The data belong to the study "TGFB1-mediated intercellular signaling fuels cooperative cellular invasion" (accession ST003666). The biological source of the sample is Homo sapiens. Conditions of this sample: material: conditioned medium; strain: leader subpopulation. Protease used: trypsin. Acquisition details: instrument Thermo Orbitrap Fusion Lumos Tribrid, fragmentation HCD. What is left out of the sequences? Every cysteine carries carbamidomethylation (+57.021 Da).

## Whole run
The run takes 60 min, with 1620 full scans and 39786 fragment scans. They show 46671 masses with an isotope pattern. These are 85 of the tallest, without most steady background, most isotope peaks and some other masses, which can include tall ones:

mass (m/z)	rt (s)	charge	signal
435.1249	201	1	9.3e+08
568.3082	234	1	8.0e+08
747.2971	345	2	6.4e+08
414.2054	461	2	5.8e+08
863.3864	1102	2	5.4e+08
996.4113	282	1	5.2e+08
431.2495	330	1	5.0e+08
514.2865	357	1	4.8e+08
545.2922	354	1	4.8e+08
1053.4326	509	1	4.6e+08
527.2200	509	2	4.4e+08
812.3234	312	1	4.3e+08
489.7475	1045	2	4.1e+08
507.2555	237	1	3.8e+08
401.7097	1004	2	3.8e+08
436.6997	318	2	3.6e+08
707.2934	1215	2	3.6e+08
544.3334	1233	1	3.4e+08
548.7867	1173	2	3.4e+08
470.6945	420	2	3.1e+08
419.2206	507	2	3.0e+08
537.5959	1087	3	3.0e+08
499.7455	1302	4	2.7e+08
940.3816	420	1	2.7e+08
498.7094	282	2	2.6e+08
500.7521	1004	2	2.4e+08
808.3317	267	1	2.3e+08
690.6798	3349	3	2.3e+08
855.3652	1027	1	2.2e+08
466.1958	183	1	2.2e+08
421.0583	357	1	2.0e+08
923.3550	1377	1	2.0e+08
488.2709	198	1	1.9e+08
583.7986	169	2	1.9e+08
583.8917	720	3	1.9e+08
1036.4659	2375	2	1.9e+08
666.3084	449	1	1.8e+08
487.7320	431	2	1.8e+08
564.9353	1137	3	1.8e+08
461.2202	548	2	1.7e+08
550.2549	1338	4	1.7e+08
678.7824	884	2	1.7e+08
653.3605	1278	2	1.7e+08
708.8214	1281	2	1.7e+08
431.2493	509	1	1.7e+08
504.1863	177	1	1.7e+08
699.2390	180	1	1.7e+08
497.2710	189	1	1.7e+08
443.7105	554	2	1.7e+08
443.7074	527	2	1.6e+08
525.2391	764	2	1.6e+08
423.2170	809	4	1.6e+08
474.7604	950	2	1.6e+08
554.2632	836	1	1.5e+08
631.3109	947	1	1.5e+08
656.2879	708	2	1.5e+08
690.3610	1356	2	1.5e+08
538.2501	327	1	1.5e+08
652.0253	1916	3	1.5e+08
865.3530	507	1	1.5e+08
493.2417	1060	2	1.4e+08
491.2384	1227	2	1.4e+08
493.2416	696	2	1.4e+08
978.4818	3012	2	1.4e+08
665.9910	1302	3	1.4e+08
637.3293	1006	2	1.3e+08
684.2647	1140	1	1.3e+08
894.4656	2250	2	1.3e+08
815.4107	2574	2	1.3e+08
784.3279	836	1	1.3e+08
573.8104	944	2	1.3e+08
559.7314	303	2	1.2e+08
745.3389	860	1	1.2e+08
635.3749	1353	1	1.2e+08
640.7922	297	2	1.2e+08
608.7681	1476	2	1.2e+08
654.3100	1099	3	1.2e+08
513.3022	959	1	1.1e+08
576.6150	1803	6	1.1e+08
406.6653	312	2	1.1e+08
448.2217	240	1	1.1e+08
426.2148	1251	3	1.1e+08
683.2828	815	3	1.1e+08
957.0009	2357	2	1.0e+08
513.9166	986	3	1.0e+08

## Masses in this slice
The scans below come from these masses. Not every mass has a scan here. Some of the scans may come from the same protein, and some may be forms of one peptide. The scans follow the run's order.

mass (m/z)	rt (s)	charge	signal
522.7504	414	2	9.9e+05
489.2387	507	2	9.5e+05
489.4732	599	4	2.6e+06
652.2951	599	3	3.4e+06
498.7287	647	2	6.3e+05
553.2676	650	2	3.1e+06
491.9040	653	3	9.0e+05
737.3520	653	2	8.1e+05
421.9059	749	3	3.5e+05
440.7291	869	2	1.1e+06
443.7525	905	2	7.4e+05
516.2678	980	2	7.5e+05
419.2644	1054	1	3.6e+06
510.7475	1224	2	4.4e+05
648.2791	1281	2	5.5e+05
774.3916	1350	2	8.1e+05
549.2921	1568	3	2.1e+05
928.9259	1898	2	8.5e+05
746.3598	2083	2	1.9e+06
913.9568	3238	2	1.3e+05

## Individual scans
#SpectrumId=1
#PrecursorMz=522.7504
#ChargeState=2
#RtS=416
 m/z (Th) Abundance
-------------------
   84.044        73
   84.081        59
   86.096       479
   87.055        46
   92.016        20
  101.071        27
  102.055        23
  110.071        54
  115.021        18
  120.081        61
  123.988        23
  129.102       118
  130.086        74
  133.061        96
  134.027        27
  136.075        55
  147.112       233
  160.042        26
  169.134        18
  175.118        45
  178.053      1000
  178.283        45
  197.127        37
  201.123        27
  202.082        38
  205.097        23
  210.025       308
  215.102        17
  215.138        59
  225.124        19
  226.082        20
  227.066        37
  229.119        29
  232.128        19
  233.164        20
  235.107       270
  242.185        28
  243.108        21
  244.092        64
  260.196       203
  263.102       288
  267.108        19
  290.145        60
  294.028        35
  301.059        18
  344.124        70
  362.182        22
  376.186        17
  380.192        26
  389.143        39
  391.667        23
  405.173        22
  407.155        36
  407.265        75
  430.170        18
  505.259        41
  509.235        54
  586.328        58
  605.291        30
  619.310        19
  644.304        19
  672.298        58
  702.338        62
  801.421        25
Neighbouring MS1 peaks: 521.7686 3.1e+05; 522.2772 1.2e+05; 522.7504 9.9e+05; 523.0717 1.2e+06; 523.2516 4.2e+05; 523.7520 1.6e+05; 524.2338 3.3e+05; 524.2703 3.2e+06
What each peak is: 175.118 (y1), 290.145 (y2), 405.173 (y3), 605.291 (y5), 702.338 (y6), 229.119 (b2), 201.123 (a2), 86.096 (L/I immonium), 87.055 (N immonium)
Peptide candidates:
1. IDNPTVDDR | moderate

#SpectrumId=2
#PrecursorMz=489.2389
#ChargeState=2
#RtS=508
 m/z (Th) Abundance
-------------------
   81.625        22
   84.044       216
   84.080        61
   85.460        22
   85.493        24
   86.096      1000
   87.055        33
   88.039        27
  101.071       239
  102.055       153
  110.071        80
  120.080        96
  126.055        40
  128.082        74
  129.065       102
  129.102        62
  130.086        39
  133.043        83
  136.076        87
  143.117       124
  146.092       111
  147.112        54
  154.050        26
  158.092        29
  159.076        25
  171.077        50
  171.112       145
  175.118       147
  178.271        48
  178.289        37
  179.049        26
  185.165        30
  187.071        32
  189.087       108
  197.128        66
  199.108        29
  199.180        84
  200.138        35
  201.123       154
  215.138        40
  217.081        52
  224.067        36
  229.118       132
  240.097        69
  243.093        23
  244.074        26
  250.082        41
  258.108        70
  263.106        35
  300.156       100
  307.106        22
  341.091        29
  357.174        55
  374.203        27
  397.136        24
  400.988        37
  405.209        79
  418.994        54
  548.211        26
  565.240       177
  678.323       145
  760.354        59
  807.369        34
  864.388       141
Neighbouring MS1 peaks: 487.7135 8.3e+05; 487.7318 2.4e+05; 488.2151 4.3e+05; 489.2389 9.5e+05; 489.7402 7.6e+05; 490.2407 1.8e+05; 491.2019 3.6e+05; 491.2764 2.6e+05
What each peak is: 175.118 (y1), 405.209 (y3), 565.240 (y4), 678.323 (y5), 807.369 (y6), 864.388 (y7), 171.112 (b2), 300.156 (b3), 158.092 (y1-NH3), 548.211 (y4-NH3), 143.117 (a2), 159.076 (internal-GE-CO), 187.071 (internal-GE), 84.044 (E-H2O immonium), 86.096 (L/I immonium), 102.055 (E immonium), 133.043 (C(cam) immonium)
Peptide candidates:
1. LGELCTER | very high

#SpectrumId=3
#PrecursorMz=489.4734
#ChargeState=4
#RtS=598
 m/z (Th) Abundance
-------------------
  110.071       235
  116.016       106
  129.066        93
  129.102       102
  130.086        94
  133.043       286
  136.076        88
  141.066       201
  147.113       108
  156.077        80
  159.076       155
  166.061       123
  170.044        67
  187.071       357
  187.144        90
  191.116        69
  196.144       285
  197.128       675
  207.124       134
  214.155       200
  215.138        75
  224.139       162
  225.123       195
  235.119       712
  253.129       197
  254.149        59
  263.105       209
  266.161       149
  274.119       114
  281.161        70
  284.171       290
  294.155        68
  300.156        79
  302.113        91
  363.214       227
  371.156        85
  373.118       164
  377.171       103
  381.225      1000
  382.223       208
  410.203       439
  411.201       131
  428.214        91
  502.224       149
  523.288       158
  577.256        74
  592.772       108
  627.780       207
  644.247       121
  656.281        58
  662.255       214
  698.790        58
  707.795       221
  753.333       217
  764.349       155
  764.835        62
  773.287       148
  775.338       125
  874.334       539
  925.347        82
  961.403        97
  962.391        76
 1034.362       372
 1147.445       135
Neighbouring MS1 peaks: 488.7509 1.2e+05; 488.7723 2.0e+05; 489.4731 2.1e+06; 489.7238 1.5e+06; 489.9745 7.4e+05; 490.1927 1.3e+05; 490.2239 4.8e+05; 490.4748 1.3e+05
What each peak is: 147.113 (y1), 284.171 (y2), 381.225 (y3), 191.116 (y3++), 656.281 (y5), 753.333 (y6), 377.171 (y6++), 577.256 (y9++), 627.780 (y10++), 707.795 (y11++), 428.214 (b4), 129.102 (y1-H2O), 130.086 (y1-NH3), 266.161 (y2-H2O), 363.214 (y3-H2O), 698.790 (y11-H2O++), 224.139 (b2-H2O), 225.123 (b2-NH3), 281.161 (b3-H2O), 410.203 (b4-H2O), 523.288 (b5-H2O), 592.772 (b10-H2O++), 214.155 (a2), 300.156 (internal-LGE), 373.118 (internal-DPC), 502.224 (internal-TERD), 110.071 (H immonium), 133.043 (C(cam) immonium)
Peptide candidates:
1. QLGELCTERDPCDPHK | very high

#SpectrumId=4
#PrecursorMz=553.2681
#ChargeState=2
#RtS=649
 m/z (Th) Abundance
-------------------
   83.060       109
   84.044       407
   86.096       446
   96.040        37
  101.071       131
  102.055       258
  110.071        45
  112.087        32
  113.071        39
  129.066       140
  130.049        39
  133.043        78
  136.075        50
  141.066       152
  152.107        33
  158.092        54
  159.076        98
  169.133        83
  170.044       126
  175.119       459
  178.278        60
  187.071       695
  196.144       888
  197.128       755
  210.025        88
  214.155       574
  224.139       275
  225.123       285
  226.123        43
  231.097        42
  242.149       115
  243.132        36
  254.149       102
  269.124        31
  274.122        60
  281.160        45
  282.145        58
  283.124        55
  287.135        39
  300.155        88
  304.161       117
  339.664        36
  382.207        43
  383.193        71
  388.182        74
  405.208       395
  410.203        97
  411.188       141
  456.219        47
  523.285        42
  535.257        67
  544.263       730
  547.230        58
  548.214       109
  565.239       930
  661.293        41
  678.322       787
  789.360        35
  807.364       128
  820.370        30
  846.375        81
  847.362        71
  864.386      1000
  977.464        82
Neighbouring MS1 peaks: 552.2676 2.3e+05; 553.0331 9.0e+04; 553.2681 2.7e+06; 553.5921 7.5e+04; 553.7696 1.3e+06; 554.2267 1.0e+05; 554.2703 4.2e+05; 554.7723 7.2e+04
Compared with scan 2, this peptide measures about 128.06 Da heavier. Shared peaks include that scan's y1, y3, y4, y5, y6 and y7.
What each peak is: 175.119 (y1), 304.161 (y2), 405.208 (y3), 565.239 (y4), 283.124 (y4++), 678.322 (y5), 339.664 (y5++), 807.364 (y6), 864.386 (y7), 977.464 (y8), 242.149 (b2), 158.092 (y1-NH3), 287.135 (y2-NH3), 388.182 (y3-NH3), 547.230 (y4-H2O), 548.214 (y4-NH3), 661.293 (y5-NH3), 789.360 (y6-H2O), 846.375 (y7-H2O), 847.362 (y7-NH3), 224.139 (b2-H2O), 225.123 (b2-NH3), 281.160 (b3-H2O), 282.145 (b3-NH3), 410.203 (b4-H2O), 411.188 (b4-NH3), 523.285 (b5-H2O), 101.071 (a1), 214.155 (a2), 544.263 (precursor-H2O++), 159.076 (internal-GE-CO), 187.071 (internal-GE), 231.097 (internal-TE), 243.132 (internal-EL), 274.122 (internal-LC), 300.155 (internal-LGE), 84.044 (E-H2O immonium), 86.096 (L/I immonium), 102.055 (E immonium), 112.087 (R-NH3 immonium), 133.043 (C(cam) immonium)
Peptide candidates:
1. QLGELCTER | very high

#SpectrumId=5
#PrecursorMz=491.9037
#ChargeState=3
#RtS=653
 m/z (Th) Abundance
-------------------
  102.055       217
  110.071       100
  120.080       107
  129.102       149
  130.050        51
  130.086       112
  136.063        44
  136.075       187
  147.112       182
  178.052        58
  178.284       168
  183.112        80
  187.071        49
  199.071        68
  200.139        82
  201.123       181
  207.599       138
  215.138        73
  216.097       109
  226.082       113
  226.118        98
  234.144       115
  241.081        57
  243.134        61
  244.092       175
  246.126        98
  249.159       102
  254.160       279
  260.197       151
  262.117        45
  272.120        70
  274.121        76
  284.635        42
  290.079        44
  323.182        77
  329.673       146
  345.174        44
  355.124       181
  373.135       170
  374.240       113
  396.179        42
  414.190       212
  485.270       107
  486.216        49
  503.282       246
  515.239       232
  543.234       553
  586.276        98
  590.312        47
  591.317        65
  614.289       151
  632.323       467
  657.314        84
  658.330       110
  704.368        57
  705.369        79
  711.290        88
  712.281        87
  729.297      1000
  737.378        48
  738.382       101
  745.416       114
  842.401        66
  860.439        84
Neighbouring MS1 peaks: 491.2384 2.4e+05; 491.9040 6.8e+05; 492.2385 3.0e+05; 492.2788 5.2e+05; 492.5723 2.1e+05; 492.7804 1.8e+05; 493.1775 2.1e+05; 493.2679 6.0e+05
What each peak is: 147.112 (y1), 260.197 (y2), 374.240 (y3), 503.282 (y4), 632.323 (y5), 745.416 (y6), 860.439 (y7), 254.160 (b2), 414.190 (b3), 207.599 (b3++), 543.234 (b4), 272.120 (b4++), 729.297 (b6), 486.216 (b8++), 129.102 (y1-H2O), 130.086 (y1-NH3), 485.270 (y4-H2O), 396.179 (b3-H2O), 711.290 (b6-H2O), 712.281 (b6-NH3), 515.239 (a4), 187.071 (internal-AD), 215.138 (internal-LE-CO), 216.097 (internal-EN-CO), 226.082 (internal-EN-H2O), 243.134 (internal-LE), 244.092 (internal-EN), 290.079 (internal-CE), 355.124 (internal-EEN-H2O), 373.135 (internal-EEN), 102.055 (E immonium)
Peptide candidates:
1. RPCEADLEENIK | very high

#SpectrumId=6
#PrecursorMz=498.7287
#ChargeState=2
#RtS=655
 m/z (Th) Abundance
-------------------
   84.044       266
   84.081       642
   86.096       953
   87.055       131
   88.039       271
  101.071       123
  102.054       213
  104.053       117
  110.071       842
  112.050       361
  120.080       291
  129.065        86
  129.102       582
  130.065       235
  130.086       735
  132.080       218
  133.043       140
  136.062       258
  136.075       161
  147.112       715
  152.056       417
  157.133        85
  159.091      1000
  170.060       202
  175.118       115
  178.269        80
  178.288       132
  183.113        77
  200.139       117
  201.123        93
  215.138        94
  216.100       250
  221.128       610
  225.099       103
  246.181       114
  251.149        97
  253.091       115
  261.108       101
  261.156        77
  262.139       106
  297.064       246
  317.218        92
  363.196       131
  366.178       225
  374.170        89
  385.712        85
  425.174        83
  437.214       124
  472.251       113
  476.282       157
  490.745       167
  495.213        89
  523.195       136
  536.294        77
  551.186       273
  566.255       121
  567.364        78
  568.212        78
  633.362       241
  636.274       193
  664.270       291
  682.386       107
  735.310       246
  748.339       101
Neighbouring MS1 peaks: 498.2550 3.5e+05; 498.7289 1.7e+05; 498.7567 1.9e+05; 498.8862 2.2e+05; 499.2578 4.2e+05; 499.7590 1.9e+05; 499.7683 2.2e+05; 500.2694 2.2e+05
What each peak is: nothing assigned
Peptide candidates: none found

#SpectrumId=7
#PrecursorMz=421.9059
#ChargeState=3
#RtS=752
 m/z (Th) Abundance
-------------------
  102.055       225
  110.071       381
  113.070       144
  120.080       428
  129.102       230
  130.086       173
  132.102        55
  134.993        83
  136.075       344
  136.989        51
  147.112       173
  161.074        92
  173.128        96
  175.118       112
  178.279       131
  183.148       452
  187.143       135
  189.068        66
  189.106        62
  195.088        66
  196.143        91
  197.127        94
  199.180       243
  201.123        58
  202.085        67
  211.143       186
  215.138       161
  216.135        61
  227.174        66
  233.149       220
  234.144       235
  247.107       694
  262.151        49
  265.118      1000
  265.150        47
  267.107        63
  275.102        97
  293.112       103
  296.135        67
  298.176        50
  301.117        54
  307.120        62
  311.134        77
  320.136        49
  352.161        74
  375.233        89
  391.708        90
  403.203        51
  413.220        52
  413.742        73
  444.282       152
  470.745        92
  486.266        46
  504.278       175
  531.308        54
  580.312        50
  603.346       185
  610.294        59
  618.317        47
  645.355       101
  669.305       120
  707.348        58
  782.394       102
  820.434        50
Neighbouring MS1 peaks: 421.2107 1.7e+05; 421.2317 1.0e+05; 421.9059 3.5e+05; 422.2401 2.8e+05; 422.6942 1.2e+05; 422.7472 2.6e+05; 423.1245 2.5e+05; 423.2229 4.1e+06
What each peak is: 147.112 (y1), 234.144 (y2), 444.282 (y4), 531.308 (y5), 645.355 (y6), 391.708 (y7++), 470.745 (y9++), 211.143 (b2), 820.434 (b8), 129.102 (y1-H2O), 130.086 (y1-NH3), 216.135 (y2-H2O), 183.148 (a2), 296.135 (internal-TGH), 298.176 (internal-SPL), 110.071 (H immonium)
Peptide candidates:
1. PLITGHNSPLSK | very high

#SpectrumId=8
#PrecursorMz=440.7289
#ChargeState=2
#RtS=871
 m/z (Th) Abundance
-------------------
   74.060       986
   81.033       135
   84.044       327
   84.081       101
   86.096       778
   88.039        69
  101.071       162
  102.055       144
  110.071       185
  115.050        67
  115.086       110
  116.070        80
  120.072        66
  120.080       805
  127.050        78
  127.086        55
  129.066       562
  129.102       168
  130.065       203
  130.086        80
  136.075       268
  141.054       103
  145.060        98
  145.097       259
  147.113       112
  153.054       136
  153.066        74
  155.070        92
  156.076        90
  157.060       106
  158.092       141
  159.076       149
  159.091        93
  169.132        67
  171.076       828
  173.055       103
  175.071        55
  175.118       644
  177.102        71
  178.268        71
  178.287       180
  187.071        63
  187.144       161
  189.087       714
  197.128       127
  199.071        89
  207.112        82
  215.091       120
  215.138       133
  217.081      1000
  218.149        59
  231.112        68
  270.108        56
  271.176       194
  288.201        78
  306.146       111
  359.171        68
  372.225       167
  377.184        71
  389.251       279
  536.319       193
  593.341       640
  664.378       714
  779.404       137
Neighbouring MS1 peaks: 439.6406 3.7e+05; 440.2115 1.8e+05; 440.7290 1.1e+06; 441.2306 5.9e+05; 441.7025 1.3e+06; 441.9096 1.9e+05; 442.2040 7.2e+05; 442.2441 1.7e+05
What each peak is: 175.118 (y1), 288.201 (y2), 389.251 (y3), 536.319 (y4), 593.341 (y5), 664.378 (y6), 779.404 (y7), 217.081 (b2), 158.092 (y1-NH3), 271.176 (y2-NH3), 372.225 (y3-NH3), 199.071 (b2-H2O), 270.108 (b3-H2O), 74.060 (a1), 189.087 (a2), 101.071 (internal-AG-CO), 129.066 (internal-AG), 159.076 (internal-DA-CO), 187.071 (internal-DA), 187.144 (internal-TL-CO), 197.128 (internal-TL-H2O), 215.138 (internal-TL), 306.146 (internal-GFT), 377.184 (internal-AGFT), 86.096 (L/I immonium), 88.039 (D immonium), 120.080 (F immonium)
Peptide candidates:
1. TDAGFTLR | very high

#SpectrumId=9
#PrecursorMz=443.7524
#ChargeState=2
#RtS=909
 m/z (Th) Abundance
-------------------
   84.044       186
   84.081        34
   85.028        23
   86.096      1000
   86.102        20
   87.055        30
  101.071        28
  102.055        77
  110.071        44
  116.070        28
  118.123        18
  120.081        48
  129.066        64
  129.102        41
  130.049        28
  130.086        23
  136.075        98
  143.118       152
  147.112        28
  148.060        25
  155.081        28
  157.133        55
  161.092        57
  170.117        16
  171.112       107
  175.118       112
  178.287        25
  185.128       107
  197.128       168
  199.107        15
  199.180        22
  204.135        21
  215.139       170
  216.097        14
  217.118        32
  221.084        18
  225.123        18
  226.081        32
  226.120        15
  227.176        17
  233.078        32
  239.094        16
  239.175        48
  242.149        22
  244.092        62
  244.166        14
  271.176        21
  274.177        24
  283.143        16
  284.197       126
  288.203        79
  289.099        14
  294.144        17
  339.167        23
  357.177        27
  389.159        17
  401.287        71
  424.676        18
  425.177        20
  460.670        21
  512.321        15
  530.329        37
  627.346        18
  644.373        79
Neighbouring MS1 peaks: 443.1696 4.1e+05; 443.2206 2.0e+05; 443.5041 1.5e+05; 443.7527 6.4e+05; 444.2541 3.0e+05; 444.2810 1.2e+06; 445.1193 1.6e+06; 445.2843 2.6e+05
What each peak is: 175.118 (y1), 288.203 (y2), 401.287 (y3), 530.329 (y4), 644.373 (y5), 357.177 (b3), 271.176 (y2-NH3), 512.321 (y4-H2O), 627.346 (y5-NH3), 225.123 (b2-H2O), 339.167 (b3-H2O), 102.055 (a1), 215.139 (a2), 199.180 (internal-II-CO), 216.097 (internal-NE-CO), 226.081 (internal-NE-H2O), 227.176 (internal-II), 244.092 (internal-NE), 84.044 (E-H2O immonium), 86.096 (L/I immonium), 87.055 (N immonium)
Peptide candidates:
1. EINEIIR | very high

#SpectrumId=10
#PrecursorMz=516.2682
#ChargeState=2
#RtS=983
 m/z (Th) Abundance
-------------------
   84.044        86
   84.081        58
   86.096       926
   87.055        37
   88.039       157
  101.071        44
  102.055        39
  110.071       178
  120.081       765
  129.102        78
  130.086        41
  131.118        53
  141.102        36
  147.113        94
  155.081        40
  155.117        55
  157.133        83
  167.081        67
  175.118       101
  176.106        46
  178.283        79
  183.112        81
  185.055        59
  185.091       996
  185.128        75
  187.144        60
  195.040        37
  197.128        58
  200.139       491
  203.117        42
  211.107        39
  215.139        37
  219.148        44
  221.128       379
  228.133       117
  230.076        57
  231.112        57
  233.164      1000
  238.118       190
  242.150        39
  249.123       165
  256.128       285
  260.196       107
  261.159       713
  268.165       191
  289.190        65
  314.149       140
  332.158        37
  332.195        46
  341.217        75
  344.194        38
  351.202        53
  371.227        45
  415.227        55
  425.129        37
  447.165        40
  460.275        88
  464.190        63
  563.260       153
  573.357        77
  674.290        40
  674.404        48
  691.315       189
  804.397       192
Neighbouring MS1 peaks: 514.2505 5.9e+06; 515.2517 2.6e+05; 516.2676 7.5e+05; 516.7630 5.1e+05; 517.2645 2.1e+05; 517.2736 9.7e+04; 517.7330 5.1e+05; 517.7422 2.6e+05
What each peak is: 175.118 (y1), 464.190 (y3), 563.260 (y4), 691.315 (y5), 804.397 (y6), 228.133 (b2), 341.217 (b3), 447.165 (y3-NH3), 674.290 (y5-NH3), 211.107 (b2-NH3), 87.055 (a1), 200.139 (a2), 84.044 (E-H2O immonium), 86.096 (L/I immonium), 101.071 (Q immonium), 102.055 (E immonium)
Peptide candidates:
1. NLLQVCER | moderate

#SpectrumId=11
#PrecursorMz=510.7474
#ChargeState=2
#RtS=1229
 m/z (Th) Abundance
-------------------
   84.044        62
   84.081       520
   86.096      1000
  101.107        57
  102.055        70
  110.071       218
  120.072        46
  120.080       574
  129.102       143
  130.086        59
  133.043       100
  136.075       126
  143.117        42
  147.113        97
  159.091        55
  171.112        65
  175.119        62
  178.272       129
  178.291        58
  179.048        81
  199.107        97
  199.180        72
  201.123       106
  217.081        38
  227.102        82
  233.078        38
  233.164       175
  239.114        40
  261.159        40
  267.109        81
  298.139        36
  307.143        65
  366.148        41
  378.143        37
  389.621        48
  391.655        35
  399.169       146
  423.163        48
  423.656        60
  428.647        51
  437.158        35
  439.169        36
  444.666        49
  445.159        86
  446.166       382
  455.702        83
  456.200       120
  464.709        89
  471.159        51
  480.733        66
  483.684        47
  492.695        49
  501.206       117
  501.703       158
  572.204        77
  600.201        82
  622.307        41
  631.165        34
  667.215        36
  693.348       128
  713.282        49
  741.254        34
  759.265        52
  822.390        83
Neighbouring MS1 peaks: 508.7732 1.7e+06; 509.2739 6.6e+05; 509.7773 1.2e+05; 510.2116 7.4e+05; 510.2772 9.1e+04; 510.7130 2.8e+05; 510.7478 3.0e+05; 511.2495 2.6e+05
What each peak is: 175.119 (y1), 622.307 (y4), 693.348 (y5), 822.390 (y6), 199.107 (b2), 171.112 (a2), 84.044 (E-H2O immonium), 102.055 (E immonium), 120.080 (F immonium), 159.091 (W immonium)
Peptide candidates:
1. TPEAFNWR | low

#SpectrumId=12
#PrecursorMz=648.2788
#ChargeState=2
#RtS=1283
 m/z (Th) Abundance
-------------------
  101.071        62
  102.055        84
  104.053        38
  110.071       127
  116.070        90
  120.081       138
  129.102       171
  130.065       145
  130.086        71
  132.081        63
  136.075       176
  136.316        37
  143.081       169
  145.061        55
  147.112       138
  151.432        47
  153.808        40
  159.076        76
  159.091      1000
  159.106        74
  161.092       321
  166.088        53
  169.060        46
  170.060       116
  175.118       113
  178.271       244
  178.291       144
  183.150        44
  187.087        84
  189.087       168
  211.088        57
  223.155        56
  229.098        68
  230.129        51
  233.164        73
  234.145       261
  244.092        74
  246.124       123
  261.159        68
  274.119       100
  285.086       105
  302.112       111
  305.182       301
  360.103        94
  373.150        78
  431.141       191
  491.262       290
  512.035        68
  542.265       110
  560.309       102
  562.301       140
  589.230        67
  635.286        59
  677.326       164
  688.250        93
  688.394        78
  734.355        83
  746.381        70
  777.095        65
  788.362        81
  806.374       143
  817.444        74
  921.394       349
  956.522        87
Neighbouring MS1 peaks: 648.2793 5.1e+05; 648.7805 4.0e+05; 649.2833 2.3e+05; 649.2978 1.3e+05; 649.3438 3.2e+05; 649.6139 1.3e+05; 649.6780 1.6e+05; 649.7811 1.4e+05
What each peak is: 147.112 (y1), 234.145 (y2), 305.182 (y3), 491.262 (y4), 562.301 (y5), 677.326 (y6), 806.374 (y7), 921.394 (y8), 189.087 (b2), 129.102 (y1-H2O), 130.086 (y1-NH3), 788.362 (y7-H2O), 161.092 (a2), 159.076 (internal-AS), 246.124 (internal-SW-CO), 274.119 (internal-SW), 302.112 (internal-WD), 360.103 (internal-DED), 373.150 (internal-DAW), 431.141 (internal-DEDA), 102.055 (E immonium), 159.091 (W immonium)
Peptide candidates:
1. TSWDEDAWASK | very high

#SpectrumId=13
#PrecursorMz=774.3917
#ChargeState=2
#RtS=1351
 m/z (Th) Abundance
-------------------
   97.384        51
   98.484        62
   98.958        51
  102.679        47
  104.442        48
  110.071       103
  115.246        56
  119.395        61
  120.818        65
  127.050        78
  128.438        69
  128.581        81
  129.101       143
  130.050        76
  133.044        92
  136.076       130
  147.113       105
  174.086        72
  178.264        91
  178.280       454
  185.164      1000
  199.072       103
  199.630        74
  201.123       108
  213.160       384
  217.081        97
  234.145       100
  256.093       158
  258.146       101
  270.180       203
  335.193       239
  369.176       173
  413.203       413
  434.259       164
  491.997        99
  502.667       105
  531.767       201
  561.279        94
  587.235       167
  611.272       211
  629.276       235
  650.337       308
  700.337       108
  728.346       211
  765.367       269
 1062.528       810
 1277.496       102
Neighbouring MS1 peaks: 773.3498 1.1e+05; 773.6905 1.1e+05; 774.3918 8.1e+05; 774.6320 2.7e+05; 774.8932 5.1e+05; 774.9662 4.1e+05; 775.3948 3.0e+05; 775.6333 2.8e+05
What each peak is: 147.113 (y1), 234.145 (y2), 335.193 (y3), 434.259 (y4), 650.337 (y6), 765.367 (y7), 1062.528 (y10), 531.767 (y10++), 213.160 (b2), 270.180 (b3), 129.101 (y1-H2O), 185.164 (a2), 199.072 (internal-SE-H2O), 201.123 (internal-SL), 217.081 (internal-SE), 258.146 (internal-LGS), 413.203 (internal-PSLD), 629.276 (internal-PSLDSE)
Peptide candidates:
1. VLGSEPSLDSEVTSK | very high

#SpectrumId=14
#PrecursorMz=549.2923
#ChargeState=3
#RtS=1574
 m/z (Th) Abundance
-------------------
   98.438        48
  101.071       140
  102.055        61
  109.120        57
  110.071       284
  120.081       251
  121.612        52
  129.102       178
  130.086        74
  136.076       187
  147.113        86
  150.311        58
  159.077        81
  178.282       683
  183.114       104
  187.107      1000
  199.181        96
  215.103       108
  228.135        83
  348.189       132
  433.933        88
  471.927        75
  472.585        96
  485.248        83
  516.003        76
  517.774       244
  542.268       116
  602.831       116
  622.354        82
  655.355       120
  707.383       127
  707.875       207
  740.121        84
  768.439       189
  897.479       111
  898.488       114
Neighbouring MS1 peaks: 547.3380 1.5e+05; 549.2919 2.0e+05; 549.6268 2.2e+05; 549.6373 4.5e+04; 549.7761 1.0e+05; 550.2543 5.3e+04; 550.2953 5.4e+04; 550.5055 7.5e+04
What each peak is: 147.113 (y1), 348.189 (y4), 485.248 (y5), 542.268 (y6), 655.355 (y7), 768.439 (y8), 897.479 (y9), 517.774 (y10++), 602.831 (y12++), 215.103 (b2), 129.102 (y1-H2O), 130.086 (y1-NH3), 707.383 (y14-H2O++), 707.875 (y14-NH3++), 187.107 (a2), 228.135 (internal-VQ), 101.071 (Q immonium), 102.055 (E immonium), 110.071 (H immonium), 898.488 (y9 M+1)
Peptide candidates:
1. DVQVGLHELLGHGSGK | very high

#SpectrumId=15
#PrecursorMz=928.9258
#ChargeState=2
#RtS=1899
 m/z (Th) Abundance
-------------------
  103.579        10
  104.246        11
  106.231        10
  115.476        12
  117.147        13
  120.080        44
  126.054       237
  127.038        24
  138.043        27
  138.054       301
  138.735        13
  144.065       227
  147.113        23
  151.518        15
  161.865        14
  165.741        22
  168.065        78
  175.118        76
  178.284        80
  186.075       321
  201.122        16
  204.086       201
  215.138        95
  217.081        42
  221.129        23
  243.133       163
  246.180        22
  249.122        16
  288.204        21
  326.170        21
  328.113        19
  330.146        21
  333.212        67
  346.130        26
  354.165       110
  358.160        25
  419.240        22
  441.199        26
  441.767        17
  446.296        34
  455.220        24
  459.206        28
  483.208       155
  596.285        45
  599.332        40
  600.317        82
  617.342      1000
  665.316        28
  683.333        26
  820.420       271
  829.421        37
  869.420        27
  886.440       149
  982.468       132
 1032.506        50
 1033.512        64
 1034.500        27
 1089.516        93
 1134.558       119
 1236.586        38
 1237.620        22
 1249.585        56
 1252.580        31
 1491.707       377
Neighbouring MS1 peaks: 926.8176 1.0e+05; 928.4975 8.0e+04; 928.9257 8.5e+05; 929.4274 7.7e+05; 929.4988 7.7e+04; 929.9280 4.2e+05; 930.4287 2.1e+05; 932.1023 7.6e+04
What each peak is: 175.118 (y1), 288.204 (y2), 419.240 (y3), 617.342 (y5), 829.421 (y7), 886.440 (y8), 1033.512 (y9), 1134.558 (y10), 1249.585 (y11), 243.133 (b2), 358.160 (b3), 459.206 (b4), 599.332 (y5-H2O), 600.317 (y5-NH3), 869.420 (y8-NH3), 441.199 (b4-H2O), 215.138 (a2), 138.054 (HexNAc fragment oxonium), 144.065 (HexNAc fragment oxonium), 168.065 (HexNAc-2H2O oxonium), 186.075 (HexNAc-H2O oxonium), 204.086 (HexNAc oxonium), 1491.707 (Y0), 217.081 (internal-DT), 221.129 (internal-TF-CO), 249.122 (internal-TF), 330.146 (internal-PTM), 120.080 (F immonium)
Peptide candidates:
1. LEDTFGPDPTMIR + O-linked sugar of composition HexNAc1Hex1 (+365.132 Da) (site open) | high

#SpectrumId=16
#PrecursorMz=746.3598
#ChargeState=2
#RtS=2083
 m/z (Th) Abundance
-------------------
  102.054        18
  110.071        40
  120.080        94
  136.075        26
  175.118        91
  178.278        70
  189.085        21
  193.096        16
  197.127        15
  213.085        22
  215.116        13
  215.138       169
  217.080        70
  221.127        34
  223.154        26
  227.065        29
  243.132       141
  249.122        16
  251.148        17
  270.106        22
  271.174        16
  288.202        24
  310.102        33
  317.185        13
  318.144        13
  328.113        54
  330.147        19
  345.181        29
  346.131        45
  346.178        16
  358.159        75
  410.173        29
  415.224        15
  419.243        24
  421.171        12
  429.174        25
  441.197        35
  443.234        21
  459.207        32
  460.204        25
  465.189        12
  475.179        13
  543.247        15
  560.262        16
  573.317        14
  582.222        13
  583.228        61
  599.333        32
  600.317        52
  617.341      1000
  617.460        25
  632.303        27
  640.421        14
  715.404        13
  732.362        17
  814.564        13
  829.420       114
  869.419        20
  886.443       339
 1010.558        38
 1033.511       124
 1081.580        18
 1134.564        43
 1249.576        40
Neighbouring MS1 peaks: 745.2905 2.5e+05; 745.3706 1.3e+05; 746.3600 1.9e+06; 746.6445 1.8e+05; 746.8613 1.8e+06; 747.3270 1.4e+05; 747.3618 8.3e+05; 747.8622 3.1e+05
What each peak is: 175.118 (y1), 288.202 (y2), 419.243 (y3), 617.341 (y5), 732.362 (y6), 829.420 (y7), 886.443 (y8), 1033.511 (y9), 1134.564 (y10), 1249.576 (y11), 243.132 (b2), 358.159 (b3), 459.207 (b4), 271.174 (y2-NH3), 599.333 (y5-H2O), 600.317 (y5-NH3), 869.419 (y8-NH3), 441.197 (b4-H2O), 215.138 (a2), 189.085 (internal-DT-CO), 213.085 (internal-PD), 217.080 (internal-DT), 221.127 (internal-TF-CO), 249.122 (internal-TF), 270.106 (internal-GPD), 330.147 (internal-PTM), 346.178 (internal-TMI), 421.171 (internal-DTFG), 102.054 (E immonium), 120.080 (F immonium)
Peptide candidates:
1. LEDTFGPDPTMIR | very high

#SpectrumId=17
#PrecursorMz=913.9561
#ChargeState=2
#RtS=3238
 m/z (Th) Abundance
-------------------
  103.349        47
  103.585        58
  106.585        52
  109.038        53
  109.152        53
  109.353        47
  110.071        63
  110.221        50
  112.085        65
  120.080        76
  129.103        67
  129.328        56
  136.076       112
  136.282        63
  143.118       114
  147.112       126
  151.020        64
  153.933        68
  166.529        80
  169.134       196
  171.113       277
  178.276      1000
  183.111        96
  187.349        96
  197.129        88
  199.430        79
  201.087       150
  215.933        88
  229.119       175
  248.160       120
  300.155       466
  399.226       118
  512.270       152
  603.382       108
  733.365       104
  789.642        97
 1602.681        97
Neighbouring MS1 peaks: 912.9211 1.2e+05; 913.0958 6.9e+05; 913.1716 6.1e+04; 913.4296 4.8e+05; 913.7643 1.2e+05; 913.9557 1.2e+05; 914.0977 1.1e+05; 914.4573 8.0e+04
What each peak is: 147.112 (y1), 248.160 (y2), 512.270 (y4), 171.113 (b2), 300.155 (b3), 399.226 (b4), 129.103 (y1-H2O), 143.118 (a2), 136.076 (Y immonium)
Peptide candidates:
1. VAEVVETMEDLVTYTK | high

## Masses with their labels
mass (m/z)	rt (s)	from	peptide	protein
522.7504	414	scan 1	IDNPTVDDR (uncertain)	VCL, if the peptide is right
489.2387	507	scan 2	LGELCTER	CCN2
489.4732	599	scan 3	QLGELCTERDPCDPHK	CCN2
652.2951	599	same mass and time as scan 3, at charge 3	QLGELCTERDPCDPHK	CCN2
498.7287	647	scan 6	unknown	-
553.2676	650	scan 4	QLGELCTER	CCN2
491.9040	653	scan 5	RPCEADLEENIK	CCN2
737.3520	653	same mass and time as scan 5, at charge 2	RPCEADLEENIK	CCN2
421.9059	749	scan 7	PLITGHNSPLSK	CHI3L2
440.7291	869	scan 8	TDAGFTLR	VCL
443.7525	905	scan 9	EINEIIR	VCL
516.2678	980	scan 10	NLLQVCER (uncertain)	VCL, if the peptide is right
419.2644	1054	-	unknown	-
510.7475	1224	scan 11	TPEAFNWR (uncertain)	DPP3, if the peptide is right
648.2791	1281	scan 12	TSWDEDAWASK	VCL
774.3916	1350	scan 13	VLGSEPSLDSEVTSK	DPP3
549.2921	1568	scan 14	DVQVGLHELLGHGSGK	DPP3
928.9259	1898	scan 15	LEDTFGPDPTMIR with O-linked sugar of composition HexNAc1Hex1 (+365.132 Da) (unlocalised)	CCN2
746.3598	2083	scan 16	LEDTFGPDPTMIR	CCN2
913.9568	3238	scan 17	VAEVVETMEDLVTYTK	VCL

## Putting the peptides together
- Scans 2, 3, 4, 5, 15 and 16: 5 peptides of CCN family member 2 (CCN2, P29279). These scans cover residues 63-78, 184-196 and 240-251 of its 349 residues.
- Scans 8, 9, 12 and 17: 4 peptides of Vinculin (VCL, P18206). These scans cover residues 147-162, 240-246, 251-261 and 1118-1125 of its 1134 residues. Scans 1 and 10 may belong here too.
- Scans 13 and 14: 2 peptides of Dipeptidyl peptidase 3 (DPP3, Q9NY33). These scans cover residues 219-233 and 444-459 of its 737 residues. Scan 11 may belong here too.